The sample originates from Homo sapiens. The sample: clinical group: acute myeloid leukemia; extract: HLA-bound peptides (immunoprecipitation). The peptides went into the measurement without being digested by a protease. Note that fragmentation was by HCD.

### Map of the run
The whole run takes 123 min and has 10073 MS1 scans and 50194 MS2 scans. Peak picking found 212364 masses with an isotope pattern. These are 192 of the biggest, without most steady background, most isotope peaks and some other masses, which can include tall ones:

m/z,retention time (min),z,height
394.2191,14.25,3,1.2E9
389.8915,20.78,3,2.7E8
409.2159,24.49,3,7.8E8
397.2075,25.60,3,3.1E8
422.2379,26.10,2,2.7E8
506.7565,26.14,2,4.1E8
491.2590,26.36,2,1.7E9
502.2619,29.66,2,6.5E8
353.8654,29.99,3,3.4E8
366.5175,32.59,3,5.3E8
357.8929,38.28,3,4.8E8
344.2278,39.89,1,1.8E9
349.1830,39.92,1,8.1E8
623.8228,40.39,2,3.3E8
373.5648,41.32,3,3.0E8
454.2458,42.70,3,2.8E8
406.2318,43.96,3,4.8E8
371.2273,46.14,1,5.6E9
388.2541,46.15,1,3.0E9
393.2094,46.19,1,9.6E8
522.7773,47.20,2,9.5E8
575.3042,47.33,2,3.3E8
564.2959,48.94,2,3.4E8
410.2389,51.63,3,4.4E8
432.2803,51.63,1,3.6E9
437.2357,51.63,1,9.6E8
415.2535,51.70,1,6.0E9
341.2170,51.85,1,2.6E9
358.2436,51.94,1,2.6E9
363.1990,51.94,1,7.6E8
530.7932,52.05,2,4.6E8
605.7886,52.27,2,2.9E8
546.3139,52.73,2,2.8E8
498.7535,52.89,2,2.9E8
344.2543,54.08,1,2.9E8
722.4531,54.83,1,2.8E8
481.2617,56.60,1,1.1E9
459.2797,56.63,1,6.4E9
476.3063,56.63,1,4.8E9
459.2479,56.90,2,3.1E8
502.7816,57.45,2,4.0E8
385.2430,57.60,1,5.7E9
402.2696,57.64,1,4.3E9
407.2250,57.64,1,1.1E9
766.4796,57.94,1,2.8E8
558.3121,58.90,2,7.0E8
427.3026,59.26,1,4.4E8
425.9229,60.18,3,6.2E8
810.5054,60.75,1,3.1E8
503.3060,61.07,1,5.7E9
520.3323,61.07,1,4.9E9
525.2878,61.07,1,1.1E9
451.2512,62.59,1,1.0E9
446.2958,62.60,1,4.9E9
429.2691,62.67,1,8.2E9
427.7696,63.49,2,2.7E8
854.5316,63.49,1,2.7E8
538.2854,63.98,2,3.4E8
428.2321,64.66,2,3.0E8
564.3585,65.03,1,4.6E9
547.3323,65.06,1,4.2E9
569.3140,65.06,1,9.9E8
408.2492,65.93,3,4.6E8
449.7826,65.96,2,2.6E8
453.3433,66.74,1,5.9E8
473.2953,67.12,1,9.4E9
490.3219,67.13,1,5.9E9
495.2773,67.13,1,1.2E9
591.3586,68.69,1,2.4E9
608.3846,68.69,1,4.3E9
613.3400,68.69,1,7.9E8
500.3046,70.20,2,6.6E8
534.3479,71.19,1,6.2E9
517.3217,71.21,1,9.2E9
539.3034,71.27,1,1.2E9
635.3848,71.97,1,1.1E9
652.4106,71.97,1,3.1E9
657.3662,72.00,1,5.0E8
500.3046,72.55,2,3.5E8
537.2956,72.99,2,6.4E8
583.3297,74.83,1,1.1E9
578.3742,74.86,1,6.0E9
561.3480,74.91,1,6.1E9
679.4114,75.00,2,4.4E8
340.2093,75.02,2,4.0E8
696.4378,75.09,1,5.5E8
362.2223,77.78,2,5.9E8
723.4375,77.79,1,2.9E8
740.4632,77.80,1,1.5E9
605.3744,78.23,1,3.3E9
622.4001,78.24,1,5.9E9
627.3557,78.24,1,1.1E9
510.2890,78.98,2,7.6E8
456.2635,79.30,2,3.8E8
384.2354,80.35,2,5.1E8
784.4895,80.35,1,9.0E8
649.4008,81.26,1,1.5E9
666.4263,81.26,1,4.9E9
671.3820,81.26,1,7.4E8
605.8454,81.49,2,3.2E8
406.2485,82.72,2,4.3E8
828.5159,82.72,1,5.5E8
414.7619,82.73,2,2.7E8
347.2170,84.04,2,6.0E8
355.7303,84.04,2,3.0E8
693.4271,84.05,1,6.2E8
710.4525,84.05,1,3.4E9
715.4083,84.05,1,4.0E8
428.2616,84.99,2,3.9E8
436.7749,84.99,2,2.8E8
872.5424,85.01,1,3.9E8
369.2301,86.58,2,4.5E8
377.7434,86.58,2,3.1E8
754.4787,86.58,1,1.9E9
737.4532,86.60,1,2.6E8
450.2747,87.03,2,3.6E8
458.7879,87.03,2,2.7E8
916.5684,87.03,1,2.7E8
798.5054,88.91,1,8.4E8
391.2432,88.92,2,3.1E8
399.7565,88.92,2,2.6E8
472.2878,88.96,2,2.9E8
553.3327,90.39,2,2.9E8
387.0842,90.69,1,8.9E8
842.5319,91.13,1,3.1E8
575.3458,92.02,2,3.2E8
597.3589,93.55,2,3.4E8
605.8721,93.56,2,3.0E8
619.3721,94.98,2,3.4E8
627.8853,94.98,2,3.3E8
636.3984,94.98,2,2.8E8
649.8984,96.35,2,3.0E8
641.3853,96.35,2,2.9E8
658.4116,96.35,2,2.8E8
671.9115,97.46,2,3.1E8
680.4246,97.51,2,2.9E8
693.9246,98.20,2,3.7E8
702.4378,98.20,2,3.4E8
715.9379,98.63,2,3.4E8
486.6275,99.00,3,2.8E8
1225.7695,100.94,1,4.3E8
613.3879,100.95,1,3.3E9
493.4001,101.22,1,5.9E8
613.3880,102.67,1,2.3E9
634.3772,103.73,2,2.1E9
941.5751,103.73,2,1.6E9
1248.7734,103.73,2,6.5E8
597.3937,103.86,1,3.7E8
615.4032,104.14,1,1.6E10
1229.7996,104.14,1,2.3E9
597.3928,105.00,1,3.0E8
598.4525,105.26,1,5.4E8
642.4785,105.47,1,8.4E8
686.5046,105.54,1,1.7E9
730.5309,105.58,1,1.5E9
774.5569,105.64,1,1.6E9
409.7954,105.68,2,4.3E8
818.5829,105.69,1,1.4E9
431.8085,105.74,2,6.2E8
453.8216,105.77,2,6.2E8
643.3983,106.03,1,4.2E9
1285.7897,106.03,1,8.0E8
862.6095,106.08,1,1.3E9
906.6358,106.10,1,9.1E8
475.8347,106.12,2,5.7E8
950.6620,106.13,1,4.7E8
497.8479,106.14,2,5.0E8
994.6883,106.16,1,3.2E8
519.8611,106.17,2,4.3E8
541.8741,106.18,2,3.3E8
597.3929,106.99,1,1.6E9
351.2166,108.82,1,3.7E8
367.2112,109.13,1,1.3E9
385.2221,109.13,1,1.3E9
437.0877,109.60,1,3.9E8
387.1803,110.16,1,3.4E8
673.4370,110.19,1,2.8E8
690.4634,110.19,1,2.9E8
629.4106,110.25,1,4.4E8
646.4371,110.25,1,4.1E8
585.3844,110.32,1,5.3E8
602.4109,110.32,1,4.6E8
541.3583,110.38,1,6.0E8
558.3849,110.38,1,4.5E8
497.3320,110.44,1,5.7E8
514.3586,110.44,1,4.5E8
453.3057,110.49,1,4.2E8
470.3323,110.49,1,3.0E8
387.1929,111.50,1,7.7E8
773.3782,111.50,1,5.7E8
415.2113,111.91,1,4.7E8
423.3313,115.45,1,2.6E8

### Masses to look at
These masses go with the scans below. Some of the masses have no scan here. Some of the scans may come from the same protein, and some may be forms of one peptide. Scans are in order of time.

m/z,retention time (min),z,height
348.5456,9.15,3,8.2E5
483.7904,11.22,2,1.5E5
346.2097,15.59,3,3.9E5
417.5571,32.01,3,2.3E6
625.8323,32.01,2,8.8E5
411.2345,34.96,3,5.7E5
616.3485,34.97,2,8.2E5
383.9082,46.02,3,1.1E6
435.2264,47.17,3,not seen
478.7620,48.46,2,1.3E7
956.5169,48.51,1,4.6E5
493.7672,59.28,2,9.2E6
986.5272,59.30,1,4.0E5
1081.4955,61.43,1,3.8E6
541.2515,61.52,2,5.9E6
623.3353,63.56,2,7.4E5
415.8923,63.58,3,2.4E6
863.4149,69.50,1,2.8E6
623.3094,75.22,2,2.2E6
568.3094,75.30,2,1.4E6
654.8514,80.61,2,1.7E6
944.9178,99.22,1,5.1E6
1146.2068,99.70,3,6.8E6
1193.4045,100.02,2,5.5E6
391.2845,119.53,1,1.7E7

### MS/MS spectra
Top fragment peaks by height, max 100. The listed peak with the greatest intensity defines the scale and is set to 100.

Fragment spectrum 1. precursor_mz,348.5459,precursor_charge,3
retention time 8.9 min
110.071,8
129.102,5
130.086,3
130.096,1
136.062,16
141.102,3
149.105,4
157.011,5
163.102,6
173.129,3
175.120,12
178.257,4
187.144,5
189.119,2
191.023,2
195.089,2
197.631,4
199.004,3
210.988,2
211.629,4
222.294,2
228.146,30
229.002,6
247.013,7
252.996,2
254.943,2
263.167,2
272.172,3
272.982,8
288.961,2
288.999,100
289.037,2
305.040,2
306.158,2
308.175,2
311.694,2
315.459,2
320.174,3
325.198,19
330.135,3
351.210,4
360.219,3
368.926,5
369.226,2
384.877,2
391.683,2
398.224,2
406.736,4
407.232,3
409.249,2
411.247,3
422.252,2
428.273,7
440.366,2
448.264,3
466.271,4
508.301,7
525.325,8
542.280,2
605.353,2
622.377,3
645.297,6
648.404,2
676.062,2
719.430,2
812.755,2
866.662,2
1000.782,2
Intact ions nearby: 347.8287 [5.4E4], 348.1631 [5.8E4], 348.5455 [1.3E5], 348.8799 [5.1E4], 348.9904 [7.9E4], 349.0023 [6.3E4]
Annotation: 272.172 [y2], 369.226 [y3], 466.271 [y4], 622.377 [y5], 311.694 [y5(2+)], 719.430 [y6], 360.219 [y6(2+)], 228.146 [b2], 325.198 [b3], 163.102 [b3(2+)], 422.252 [b4], 211.629 [b4(2+)], 448.264 [y4-H2O], 605.353 [y5-NH3], 308.175 [b3-NH3]
Top hit: RAPPRPPRP (0.98)

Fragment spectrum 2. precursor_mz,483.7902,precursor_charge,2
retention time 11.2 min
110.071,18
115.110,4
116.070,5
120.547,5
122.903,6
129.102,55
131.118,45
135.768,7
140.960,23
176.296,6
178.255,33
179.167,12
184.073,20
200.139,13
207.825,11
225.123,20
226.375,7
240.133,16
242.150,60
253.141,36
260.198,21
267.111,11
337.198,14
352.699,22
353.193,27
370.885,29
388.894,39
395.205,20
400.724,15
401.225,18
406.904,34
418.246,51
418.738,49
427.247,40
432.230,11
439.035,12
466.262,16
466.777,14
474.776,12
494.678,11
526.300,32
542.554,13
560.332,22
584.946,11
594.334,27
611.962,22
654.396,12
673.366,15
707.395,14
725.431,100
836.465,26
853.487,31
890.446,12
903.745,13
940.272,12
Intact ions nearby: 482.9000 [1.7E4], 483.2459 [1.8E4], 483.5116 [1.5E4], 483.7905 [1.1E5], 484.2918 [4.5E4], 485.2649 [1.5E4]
Annotation: 260.198 [y2], 526.300 [y4], 654.396 [y5], 725.431 [y6], 853.487 [y7], 427.247 [y7(2+)], 242.150 [b2], 707.395 [b6], 418.246 [b7(2+)], 836.465 [y7-NH3], 418.738 [y7-NH3(2+)], 225.123 [b2-NH3], 560.332 [b5-H2O], 474.776 [precursor-H2O(2+)], 200.139 [internal AK], 267.111 [internal HE], 337.198 [internal AKH], 395.205 [internal KHE], 110.071 [H immonium]
Top hit: LQAKHEKL (0.99)

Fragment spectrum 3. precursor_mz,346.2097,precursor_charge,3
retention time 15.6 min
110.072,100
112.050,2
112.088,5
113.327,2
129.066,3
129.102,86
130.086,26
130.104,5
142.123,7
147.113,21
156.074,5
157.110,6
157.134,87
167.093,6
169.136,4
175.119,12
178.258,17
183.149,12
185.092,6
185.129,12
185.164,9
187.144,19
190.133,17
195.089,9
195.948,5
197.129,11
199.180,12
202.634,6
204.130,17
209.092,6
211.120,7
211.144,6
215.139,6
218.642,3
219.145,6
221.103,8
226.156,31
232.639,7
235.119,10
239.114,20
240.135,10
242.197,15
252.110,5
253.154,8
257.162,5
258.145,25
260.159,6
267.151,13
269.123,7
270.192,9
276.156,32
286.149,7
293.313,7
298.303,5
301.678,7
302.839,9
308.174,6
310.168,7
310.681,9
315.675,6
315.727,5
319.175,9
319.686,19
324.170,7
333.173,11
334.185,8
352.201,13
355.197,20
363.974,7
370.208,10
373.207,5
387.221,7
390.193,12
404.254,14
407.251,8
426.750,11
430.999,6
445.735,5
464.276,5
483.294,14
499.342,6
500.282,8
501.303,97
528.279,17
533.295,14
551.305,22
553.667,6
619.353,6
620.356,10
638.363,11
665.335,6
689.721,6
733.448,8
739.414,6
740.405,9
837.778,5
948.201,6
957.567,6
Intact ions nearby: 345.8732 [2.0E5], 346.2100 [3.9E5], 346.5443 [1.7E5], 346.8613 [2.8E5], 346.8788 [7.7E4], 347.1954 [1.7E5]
Annotation: 147.113 [y1], 276.156 [y2], 404.254 [y3], 501.303 [y4], 638.363 [y5], 319.686 [y5(2+)], 739.414 [y6], 370.208 [y6(2+)], 426.750 [y7(2+)], 483.294 [y8(2+)], 185.129 [b2], 129.102 [y1-H2O], 130.086 [y1-NH3], 258.145 [y2-H2O], 387.221 [y3-NH3], 620.356 [y5-H2O], 310.681 [y5-H2O(2+)], 157.134 [a2], 334.185 [internal LTH-H2O], 352.201 [internal LTH], 355.197 [internal PKE], 110.072 [H immonium], 130.104 [y1-H2O M+1]
Top hit: ALLTHPKEK (0.99)

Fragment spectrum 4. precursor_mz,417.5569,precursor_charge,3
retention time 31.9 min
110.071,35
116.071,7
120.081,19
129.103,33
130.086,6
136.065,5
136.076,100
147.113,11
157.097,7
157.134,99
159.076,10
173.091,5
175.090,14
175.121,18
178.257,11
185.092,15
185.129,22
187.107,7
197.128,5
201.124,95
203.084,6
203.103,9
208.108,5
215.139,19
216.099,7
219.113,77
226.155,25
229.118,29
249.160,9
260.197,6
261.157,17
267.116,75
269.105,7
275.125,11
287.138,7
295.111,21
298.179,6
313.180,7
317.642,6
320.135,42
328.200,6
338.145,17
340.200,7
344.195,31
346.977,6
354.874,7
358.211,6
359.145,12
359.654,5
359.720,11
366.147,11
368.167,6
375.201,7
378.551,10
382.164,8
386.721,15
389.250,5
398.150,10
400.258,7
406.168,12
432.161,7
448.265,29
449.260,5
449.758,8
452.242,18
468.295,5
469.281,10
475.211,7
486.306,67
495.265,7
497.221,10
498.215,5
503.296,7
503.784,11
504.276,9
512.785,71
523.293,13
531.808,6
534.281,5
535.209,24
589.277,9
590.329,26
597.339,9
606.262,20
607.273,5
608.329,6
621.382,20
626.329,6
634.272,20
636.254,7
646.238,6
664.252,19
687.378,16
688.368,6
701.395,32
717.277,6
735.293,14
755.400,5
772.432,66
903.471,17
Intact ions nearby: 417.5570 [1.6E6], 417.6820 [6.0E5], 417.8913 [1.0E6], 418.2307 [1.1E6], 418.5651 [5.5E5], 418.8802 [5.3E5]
Annotation: 147.113 [y1], 261.157 [y2], 389.250 [y3], 486.306 [y4], 701.395 [y6], 772.432 [y7], 386.721 [y7(2+)], 903.471 [y8], 452.242 [y8(2+)], 185.129 [b2], 129.103 [y1-H2O], 130.086 [y1-NH3], 468.295 [y4-H2O], 469.281 [y4-NH3], 597.339 [y5-NH3], 755.400 [y7-NH3], 157.134 [a2], 287.138 [internal ASQ], 340.200 [internal PKN], 366.147 [internal YMA], 136.076 [Y immonium]
Top hit: ALYMASQPKNK (0.99)

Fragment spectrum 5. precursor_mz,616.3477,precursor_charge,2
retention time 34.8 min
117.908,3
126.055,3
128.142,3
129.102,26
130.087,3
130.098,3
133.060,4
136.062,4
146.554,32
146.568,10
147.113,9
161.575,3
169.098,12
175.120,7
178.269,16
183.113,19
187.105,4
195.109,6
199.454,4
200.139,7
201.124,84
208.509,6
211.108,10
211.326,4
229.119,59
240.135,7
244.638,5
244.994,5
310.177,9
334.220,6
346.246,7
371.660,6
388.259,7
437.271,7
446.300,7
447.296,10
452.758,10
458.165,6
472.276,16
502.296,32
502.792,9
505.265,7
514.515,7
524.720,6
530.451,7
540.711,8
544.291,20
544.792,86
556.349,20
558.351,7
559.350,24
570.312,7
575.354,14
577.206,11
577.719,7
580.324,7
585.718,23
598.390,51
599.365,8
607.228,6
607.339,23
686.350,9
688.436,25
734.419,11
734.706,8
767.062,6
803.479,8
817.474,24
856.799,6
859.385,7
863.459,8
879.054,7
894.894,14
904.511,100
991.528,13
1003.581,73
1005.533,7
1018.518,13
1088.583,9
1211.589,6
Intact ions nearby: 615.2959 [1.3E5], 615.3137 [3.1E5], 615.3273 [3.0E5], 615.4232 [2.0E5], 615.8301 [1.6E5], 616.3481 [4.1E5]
Annotation: 147.113 [y1], 346.246 [y3], 447.296 [y4], 575.354 [y5], 688.436 [y6], 817.474 [y7], 904.511 [y8], 452.758 [y8(2+)], 1003.581 [y9], 502.296 [y9(2+)], 229.119 [b2], 129.102 [y1-H2O], 130.087 [y1-NH3], 211.108 [b2-H2O], 310.177 [b3-H2O], 201.124 [a2], 607.339 [precursor-H2O(2+)], 200.139 [internal AK]
Top hit: EVVSELQTAKK (0.99)

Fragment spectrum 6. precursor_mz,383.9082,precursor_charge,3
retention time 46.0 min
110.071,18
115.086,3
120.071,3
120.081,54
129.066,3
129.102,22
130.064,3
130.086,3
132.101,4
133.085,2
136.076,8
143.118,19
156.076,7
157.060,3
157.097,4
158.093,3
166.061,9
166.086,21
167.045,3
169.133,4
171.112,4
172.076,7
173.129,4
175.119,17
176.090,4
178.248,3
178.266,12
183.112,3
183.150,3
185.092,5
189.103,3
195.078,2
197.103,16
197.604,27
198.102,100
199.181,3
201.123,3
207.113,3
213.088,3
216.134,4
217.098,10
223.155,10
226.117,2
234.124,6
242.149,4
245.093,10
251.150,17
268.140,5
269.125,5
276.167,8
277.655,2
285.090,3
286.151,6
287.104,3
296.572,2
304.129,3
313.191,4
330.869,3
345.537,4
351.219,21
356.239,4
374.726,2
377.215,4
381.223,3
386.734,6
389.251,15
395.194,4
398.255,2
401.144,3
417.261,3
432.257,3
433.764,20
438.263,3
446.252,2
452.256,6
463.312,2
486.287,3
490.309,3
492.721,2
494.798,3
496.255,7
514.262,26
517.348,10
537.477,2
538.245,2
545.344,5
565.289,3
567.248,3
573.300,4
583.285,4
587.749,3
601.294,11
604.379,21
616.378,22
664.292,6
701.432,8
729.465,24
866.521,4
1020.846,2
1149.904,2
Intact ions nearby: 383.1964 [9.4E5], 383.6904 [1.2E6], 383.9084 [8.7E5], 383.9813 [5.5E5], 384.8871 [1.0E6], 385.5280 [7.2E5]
Annotation: 175.119 [y1], 432.257 [y3], 545.344 [y4], 616.378 [y5], 729.465 [y6], 866.521 [y7], 433.764 [y7(2+)], 490.309 [y8(2+)], 171.112 [b2], 158.093 [y1-NH3], 286.151 [y2-H2O], 143.118 [a2], 110.071 [H immonium]
Top hit: AVIHLALKER (0.99)

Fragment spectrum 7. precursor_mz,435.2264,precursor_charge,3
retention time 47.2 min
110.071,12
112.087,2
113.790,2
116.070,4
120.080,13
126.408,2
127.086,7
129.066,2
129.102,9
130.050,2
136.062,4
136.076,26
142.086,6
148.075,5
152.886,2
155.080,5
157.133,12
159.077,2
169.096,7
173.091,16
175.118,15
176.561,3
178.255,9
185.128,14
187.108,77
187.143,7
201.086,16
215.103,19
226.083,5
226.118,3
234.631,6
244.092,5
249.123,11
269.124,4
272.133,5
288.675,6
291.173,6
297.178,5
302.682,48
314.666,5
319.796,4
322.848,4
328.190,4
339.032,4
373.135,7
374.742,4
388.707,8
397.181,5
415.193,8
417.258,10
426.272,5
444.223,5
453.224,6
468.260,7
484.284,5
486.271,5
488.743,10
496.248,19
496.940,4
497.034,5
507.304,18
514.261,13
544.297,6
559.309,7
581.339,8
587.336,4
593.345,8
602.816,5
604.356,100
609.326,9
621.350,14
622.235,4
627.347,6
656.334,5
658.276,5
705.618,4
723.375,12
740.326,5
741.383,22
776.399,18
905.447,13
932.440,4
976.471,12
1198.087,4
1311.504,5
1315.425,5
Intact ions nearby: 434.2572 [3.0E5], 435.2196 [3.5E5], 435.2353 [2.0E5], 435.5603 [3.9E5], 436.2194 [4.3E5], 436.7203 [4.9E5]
Annotation: 175.118 [y1], 507.304 [y4], 604.356 [y5], 302.682 [y5(2+)], 776.399 [y7], 388.707 [y7(2+)], 905.447 [y8], 453.224 [y8(2+)], 976.471 [y9], 488.743 [y9(2+)], 215.103 [b2], 328.190 [b3], 587.336 [y5-NH3], 444.223 [y8-H2O(2+)], 187.108 [a2], 127.086 [internal PG-CO], 155.080 [internal PG], 157.133 [internal IA-CO], 173.091 [internal AE-CO], 185.128 [internal IA], 201.086 [internal AE], 373.135 [internal AEGD], 112.087 [R-NH3 immonium], 120.080 [F immonium]
Top hit: DVIAEGDPGFKR (0.99)

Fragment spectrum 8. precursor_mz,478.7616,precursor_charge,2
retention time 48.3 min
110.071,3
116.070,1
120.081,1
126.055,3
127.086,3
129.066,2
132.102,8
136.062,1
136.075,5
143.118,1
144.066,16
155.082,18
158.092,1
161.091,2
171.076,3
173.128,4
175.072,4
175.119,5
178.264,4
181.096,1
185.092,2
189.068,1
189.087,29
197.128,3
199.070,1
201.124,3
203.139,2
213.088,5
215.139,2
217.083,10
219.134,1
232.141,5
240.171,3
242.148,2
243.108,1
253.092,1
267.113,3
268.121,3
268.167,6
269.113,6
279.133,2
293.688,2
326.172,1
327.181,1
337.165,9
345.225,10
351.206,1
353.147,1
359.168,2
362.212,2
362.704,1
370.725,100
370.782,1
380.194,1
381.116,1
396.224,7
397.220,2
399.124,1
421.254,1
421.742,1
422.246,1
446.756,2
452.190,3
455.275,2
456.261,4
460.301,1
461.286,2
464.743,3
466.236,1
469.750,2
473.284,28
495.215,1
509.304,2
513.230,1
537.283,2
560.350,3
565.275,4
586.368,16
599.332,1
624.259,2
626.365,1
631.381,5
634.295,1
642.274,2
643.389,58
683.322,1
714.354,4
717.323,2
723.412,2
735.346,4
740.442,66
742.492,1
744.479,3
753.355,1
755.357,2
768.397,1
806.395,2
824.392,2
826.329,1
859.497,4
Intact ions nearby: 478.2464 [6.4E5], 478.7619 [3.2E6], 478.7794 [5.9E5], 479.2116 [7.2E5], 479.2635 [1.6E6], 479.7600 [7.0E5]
Annotation: 175.119 [y1], 232.141 [y2], 345.225 [y3], 473.284 [y4], 586.368 [y5], 293.688 [y5(2+)], 643.389 [y6], 740.442 [y7], 370.725 [y7(2+)], 421.254 [y8(2+)], 217.083 [b2], 158.092 [y1-NH3], 455.275 [y4-H2O], 456.261 [y4-NH3], 626.365 [y6-NH3], 723.412 [y7-NH3], 362.212 [y7-NH3(2+)], 199.070 [b2-H2O], 353.147 [b4-H2O], 189.087 [a2], 127.086 [internal PG-CO], 155.082 [internal PG], 242.148 [internal IQ], 268.167 [internal PGI], 396.224 [internal PGIQ]
Top hit: DTPGIQIGR (0.99)

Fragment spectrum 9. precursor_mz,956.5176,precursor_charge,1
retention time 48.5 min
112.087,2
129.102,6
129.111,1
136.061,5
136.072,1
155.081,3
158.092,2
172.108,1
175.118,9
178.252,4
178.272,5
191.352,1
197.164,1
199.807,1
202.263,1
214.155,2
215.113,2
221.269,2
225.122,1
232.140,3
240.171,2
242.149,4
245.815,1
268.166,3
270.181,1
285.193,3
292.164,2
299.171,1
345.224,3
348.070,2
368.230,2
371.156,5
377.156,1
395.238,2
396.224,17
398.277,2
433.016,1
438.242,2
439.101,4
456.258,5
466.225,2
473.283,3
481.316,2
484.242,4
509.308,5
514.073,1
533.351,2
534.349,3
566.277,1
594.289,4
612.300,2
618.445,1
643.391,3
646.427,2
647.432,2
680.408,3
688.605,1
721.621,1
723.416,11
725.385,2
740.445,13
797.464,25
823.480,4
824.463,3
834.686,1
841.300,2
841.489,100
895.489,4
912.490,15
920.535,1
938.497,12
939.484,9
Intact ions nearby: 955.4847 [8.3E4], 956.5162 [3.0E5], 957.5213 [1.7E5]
Same neutral mass as scan 8, at another charge and at about the same time. The peaks in common include that scan's y1, y2, y3, y4, y6 and y7.
Annotation: 175.118 [y1], 232.140 [y2], 345.224 [y3], 473.283 [y4], 643.391 [y6], 740.445 [y7], 841.489 [y8], 371.156 [b4], 484.242 [b5], 612.300 [b6], 725.385 [b7], 456.258 [y4-NH3], 723.416 [y7-NH3], 823.480 [y8-H2O], 824.463 [y8-NH3], 466.225 [b5-H2O], 594.289 [b6-H2O], 938.497 [precursor-H2O], 939.484 [precursor-NH3], 155.081 [internal PG], 214.155 [internal IQ-CO], 242.149 [internal IQ], 268.166 [internal PGI], 299.171 [internal GIQ], 396.224 [internal PGIQ], 509.308 [internal PGIQI], 112.087 [R-NH3 immonium]
Top hit: DTPGIQIGR (0.99)

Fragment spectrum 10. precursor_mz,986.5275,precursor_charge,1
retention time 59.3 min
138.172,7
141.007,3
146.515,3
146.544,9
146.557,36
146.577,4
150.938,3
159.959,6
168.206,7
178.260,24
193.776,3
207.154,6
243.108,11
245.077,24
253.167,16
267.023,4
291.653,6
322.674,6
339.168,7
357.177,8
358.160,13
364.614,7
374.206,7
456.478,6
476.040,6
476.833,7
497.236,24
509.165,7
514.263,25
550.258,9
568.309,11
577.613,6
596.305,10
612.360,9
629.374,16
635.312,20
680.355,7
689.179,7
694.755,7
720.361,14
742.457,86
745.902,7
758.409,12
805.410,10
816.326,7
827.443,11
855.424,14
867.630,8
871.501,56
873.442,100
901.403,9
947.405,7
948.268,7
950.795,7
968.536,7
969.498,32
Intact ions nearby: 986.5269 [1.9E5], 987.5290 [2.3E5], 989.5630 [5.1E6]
Annotation: 374.206 [y3], 629.374 [y5], 742.457 [y6], 871.501 [y7], 245.077 [b2], 358.160 [b3], 514.263 [b4], 855.424 [b7], 497.236 [b4-NH3], 596.305 [b5-NH3], 827.443 [a7], 969.498 [precursor-NH3]
Top hit: DELRVNQL (0.99)

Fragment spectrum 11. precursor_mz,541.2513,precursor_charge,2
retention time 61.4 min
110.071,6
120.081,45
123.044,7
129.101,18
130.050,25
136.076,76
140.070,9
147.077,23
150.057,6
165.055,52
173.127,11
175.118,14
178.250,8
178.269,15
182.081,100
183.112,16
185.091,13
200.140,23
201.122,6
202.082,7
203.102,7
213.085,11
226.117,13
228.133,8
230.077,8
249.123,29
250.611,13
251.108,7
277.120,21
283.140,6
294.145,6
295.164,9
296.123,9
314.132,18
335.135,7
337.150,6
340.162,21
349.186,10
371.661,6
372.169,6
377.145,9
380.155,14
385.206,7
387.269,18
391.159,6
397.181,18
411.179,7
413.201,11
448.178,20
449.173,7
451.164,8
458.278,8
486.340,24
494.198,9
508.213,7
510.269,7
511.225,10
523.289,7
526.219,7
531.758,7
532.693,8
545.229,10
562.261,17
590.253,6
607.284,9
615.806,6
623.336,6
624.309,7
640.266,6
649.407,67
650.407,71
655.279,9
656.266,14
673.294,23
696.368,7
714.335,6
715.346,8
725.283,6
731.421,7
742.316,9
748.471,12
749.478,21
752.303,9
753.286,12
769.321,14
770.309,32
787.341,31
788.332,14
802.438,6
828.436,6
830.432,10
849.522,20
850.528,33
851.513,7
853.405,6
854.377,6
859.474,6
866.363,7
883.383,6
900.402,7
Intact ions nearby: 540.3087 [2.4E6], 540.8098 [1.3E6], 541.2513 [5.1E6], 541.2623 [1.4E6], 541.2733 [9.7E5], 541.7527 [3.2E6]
Annotation: 182.081 [y1], 295.164 [y2], 277.120 [b2], 391.159 [b3], 448.178 [b4], 545.229 [b5], 673.294 [b6], 787.341 [b7], 655.279 [b6-H2O], 656.266 [b6-NH3], 769.321 [b7-H2O], 770.309 [b7-NH3], 883.383 [b8-NH3], 249.123 [a2], 283.140 [internal GPQ], 340.162 [internal PQN], 397.181 [internal NGPQ], 120.081 [F immonium], 136.076 [Y immonium]
Top hit: FENGPQNIY (0.99)

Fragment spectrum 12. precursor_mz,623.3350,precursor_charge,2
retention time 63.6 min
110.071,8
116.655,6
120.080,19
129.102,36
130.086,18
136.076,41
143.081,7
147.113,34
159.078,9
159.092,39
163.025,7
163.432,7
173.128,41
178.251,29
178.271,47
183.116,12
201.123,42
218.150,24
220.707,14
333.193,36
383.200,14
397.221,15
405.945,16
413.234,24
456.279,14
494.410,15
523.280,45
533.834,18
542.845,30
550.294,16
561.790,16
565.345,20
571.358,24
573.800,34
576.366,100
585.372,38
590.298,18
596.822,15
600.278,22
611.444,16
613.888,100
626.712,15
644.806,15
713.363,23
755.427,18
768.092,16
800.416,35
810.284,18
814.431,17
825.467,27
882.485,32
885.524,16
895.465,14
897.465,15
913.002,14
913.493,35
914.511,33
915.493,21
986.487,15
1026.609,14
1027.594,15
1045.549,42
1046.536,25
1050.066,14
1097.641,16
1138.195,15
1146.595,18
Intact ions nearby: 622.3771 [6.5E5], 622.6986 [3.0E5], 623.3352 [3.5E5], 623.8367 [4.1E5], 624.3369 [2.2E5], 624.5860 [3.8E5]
Annotation: 147.113 [y1], 333.193 [y2], 825.467 [y6], 413.234 [y6(2+)], 882.485 [y7], 1045.549 [y8], 523.280 [y8(2+)], 1146.595 [y9], 573.800 [y9(2+)], 201.123 [b2], 913.493 [b8], 129.102 [y1-H2O], 130.086 [y1-NH3], 183.116 [b2-H2O], 895.465 [b8-H2O], 173.128 [a2], 110.071 [H immonium], 136.076 [Y immonium], 159.092 [W immonium]
Top hit: VTYGHELIWK (0.99)

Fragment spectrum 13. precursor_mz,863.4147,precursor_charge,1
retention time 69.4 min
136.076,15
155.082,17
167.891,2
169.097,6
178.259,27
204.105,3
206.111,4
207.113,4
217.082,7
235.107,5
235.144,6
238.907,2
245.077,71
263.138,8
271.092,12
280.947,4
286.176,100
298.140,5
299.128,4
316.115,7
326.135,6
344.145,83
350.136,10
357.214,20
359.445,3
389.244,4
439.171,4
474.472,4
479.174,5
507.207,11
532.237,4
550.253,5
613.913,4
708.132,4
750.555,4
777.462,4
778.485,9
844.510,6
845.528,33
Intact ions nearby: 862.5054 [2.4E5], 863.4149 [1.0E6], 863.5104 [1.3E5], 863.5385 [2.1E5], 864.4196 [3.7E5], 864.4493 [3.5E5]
Annotation: 286.176 [y3], 357.214 [y4], 245.077 [b2], 344.145 [b3], 507.207 [b4], 217.082 [a2], 155.082 [internal PG], 169.097 [internal AP], 207.113 [internal YA-CO], 235.107 [internal YA], 235.144 [internal VY-CO], 263.138 [internal VY], 136.076 [Y immonium]
Top hit: DEVYAPGL (0.95)

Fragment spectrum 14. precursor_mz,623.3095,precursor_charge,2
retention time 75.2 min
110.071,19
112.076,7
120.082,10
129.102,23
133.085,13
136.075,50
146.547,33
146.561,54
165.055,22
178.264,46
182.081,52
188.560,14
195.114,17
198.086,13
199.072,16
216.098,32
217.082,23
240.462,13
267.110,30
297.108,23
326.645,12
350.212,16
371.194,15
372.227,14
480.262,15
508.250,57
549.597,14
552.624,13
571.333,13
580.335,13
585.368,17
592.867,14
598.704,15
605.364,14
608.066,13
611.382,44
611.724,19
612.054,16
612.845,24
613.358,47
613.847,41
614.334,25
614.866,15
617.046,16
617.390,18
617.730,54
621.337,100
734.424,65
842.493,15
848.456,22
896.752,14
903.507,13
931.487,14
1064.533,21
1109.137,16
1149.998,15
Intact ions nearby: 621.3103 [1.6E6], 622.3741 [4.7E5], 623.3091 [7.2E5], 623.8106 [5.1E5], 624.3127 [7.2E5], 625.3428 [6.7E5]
Annotation: 182.081 [y1], 297.108 [y2], 267.110 [b2], 508.250 [b4], 621.337 [b5], 734.424 [b6], 848.456 [b7], 1064.533 [b9], 931.487 [b8-H2O], 371.194 [internal ELQ], 110.071 [H immonium], 136.075 [Y immonium]
Top hit: HELQLLNTDY (0.99)

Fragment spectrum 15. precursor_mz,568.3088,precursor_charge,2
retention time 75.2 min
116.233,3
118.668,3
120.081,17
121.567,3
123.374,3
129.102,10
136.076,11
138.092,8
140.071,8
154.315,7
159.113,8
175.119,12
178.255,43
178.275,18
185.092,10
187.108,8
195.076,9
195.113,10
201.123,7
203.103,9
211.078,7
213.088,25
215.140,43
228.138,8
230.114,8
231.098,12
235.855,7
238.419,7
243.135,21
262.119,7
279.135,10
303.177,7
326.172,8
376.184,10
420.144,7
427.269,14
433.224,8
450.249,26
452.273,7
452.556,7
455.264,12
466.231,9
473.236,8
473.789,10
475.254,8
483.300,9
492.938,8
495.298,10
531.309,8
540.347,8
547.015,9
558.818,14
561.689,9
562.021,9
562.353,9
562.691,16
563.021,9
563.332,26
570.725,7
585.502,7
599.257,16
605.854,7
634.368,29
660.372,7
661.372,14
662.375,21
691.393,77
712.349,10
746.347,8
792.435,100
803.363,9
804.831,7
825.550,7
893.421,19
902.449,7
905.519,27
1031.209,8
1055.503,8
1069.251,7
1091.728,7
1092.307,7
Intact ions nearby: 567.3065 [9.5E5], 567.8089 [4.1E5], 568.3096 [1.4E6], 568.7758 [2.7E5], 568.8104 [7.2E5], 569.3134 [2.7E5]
Annotation: 175.119 [y1], 303.177 [y2], 450.249 [y3], 563.332 [y4], 634.368 [y5], 691.393 [y6], 792.435 [y7], 905.519 [y8], 231.098 [b2], 433.224 [y3-NH3], 213.088 [b2-H2O], 326.172 [b3-H2O], 203.103 [a2], 230.114 [internal TGA], 120.081 [F immonium]
Top hit: ETLTGALFQR (0.99)

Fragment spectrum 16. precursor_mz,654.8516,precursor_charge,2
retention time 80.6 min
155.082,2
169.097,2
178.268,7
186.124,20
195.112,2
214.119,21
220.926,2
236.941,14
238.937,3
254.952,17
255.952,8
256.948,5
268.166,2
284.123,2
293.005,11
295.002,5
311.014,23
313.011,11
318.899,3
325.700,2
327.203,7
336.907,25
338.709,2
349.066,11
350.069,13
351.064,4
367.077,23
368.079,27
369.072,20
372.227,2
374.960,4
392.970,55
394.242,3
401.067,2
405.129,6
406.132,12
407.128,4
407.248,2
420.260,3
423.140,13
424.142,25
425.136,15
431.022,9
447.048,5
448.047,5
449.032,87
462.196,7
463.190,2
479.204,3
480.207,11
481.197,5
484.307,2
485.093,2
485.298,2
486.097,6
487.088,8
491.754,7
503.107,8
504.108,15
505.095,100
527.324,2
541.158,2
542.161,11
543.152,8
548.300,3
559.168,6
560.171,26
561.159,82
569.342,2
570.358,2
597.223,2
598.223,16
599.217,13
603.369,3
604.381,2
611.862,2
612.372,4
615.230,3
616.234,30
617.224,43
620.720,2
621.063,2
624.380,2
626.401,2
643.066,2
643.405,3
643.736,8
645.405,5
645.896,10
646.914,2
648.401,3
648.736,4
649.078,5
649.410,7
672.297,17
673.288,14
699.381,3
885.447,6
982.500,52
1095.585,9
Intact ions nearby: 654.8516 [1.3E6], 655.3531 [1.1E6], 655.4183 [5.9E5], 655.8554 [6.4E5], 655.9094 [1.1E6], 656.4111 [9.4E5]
Annotation: 699.381 [y5], 885.447 [y7], 982.500 [y8], 491.754 [y8(2+)], 1095.585 [y9], 548.300 [y9(2+)], 214.119 [b2], 327.203 [b3], 372.227 [y3-NH3], 186.124 [a2]
Top hit: NVLPGEFYITR (0.90)

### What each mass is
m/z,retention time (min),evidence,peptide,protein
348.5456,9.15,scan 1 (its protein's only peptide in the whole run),RAPPRPPRP,B4GALNT4 (rests on one peptide)
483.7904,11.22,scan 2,LQAKHEKL,ARHGAP4
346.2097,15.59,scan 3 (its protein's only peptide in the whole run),ALLTHPKEK,KPNA4 (rests on one peptide)
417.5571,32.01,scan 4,ALYMASQPKNK,COX7A2L
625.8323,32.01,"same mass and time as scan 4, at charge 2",ALYMASQPKNK,COX7A2L
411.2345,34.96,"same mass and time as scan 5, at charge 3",EVVSELQTAKK,ARHGAP4
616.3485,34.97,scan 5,EVVSELQTAKK,ARHGAP4
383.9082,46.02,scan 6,AVIHLALKER,SF3A1
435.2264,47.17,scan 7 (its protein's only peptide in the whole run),DVIAEGDPGFKR,FAM114A2 (rests on one peptide)
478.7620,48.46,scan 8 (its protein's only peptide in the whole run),DTPGIQIGR,ACADM (rests on one peptide)
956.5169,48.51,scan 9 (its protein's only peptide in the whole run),DTPGIQIGR,ACADM (rests on one peptide)
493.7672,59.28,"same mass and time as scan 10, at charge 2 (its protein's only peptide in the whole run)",DELRVNQL,ALG11 (rests on one peptide)
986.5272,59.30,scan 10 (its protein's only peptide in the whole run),DELRVNQL,ALG11 (rests on one peptide)
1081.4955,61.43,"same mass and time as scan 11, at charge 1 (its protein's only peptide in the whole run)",FENGPQNIY,RNASEK (rests on one peptide)
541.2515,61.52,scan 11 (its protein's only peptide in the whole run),FENGPQNIY,RNASEK (rests on one peptide)
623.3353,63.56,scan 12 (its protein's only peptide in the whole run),VTYGHELIWK,PARL (rests on one peptide)
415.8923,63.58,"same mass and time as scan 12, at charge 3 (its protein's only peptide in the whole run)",VTYGHELIWK,PARL (rests on one peptide)
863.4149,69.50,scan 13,DEVYAPGL,SF3A1
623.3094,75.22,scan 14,HELQLLNTDY,PCM1
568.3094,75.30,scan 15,ETLTGALFQR,DKC1
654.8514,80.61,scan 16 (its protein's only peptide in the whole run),NVLPGEFYITR,FERRY3 (rests on one peptide)
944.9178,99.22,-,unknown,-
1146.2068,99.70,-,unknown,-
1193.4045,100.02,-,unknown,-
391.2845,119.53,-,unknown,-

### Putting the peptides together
- Scans 2 and 5: 2 peptides of Rho GTPase-activating protein 4 (ARHGAP4, P98171). These scans cover residues 159-169 and 457-464 of its 946 residues.
- Scans 6 and 13: 2 peptides of Splicing factor 3A subunit 1 (SF3A1, Q15459). These scans cover residues 453-460 and 779-788 of its 793 residues.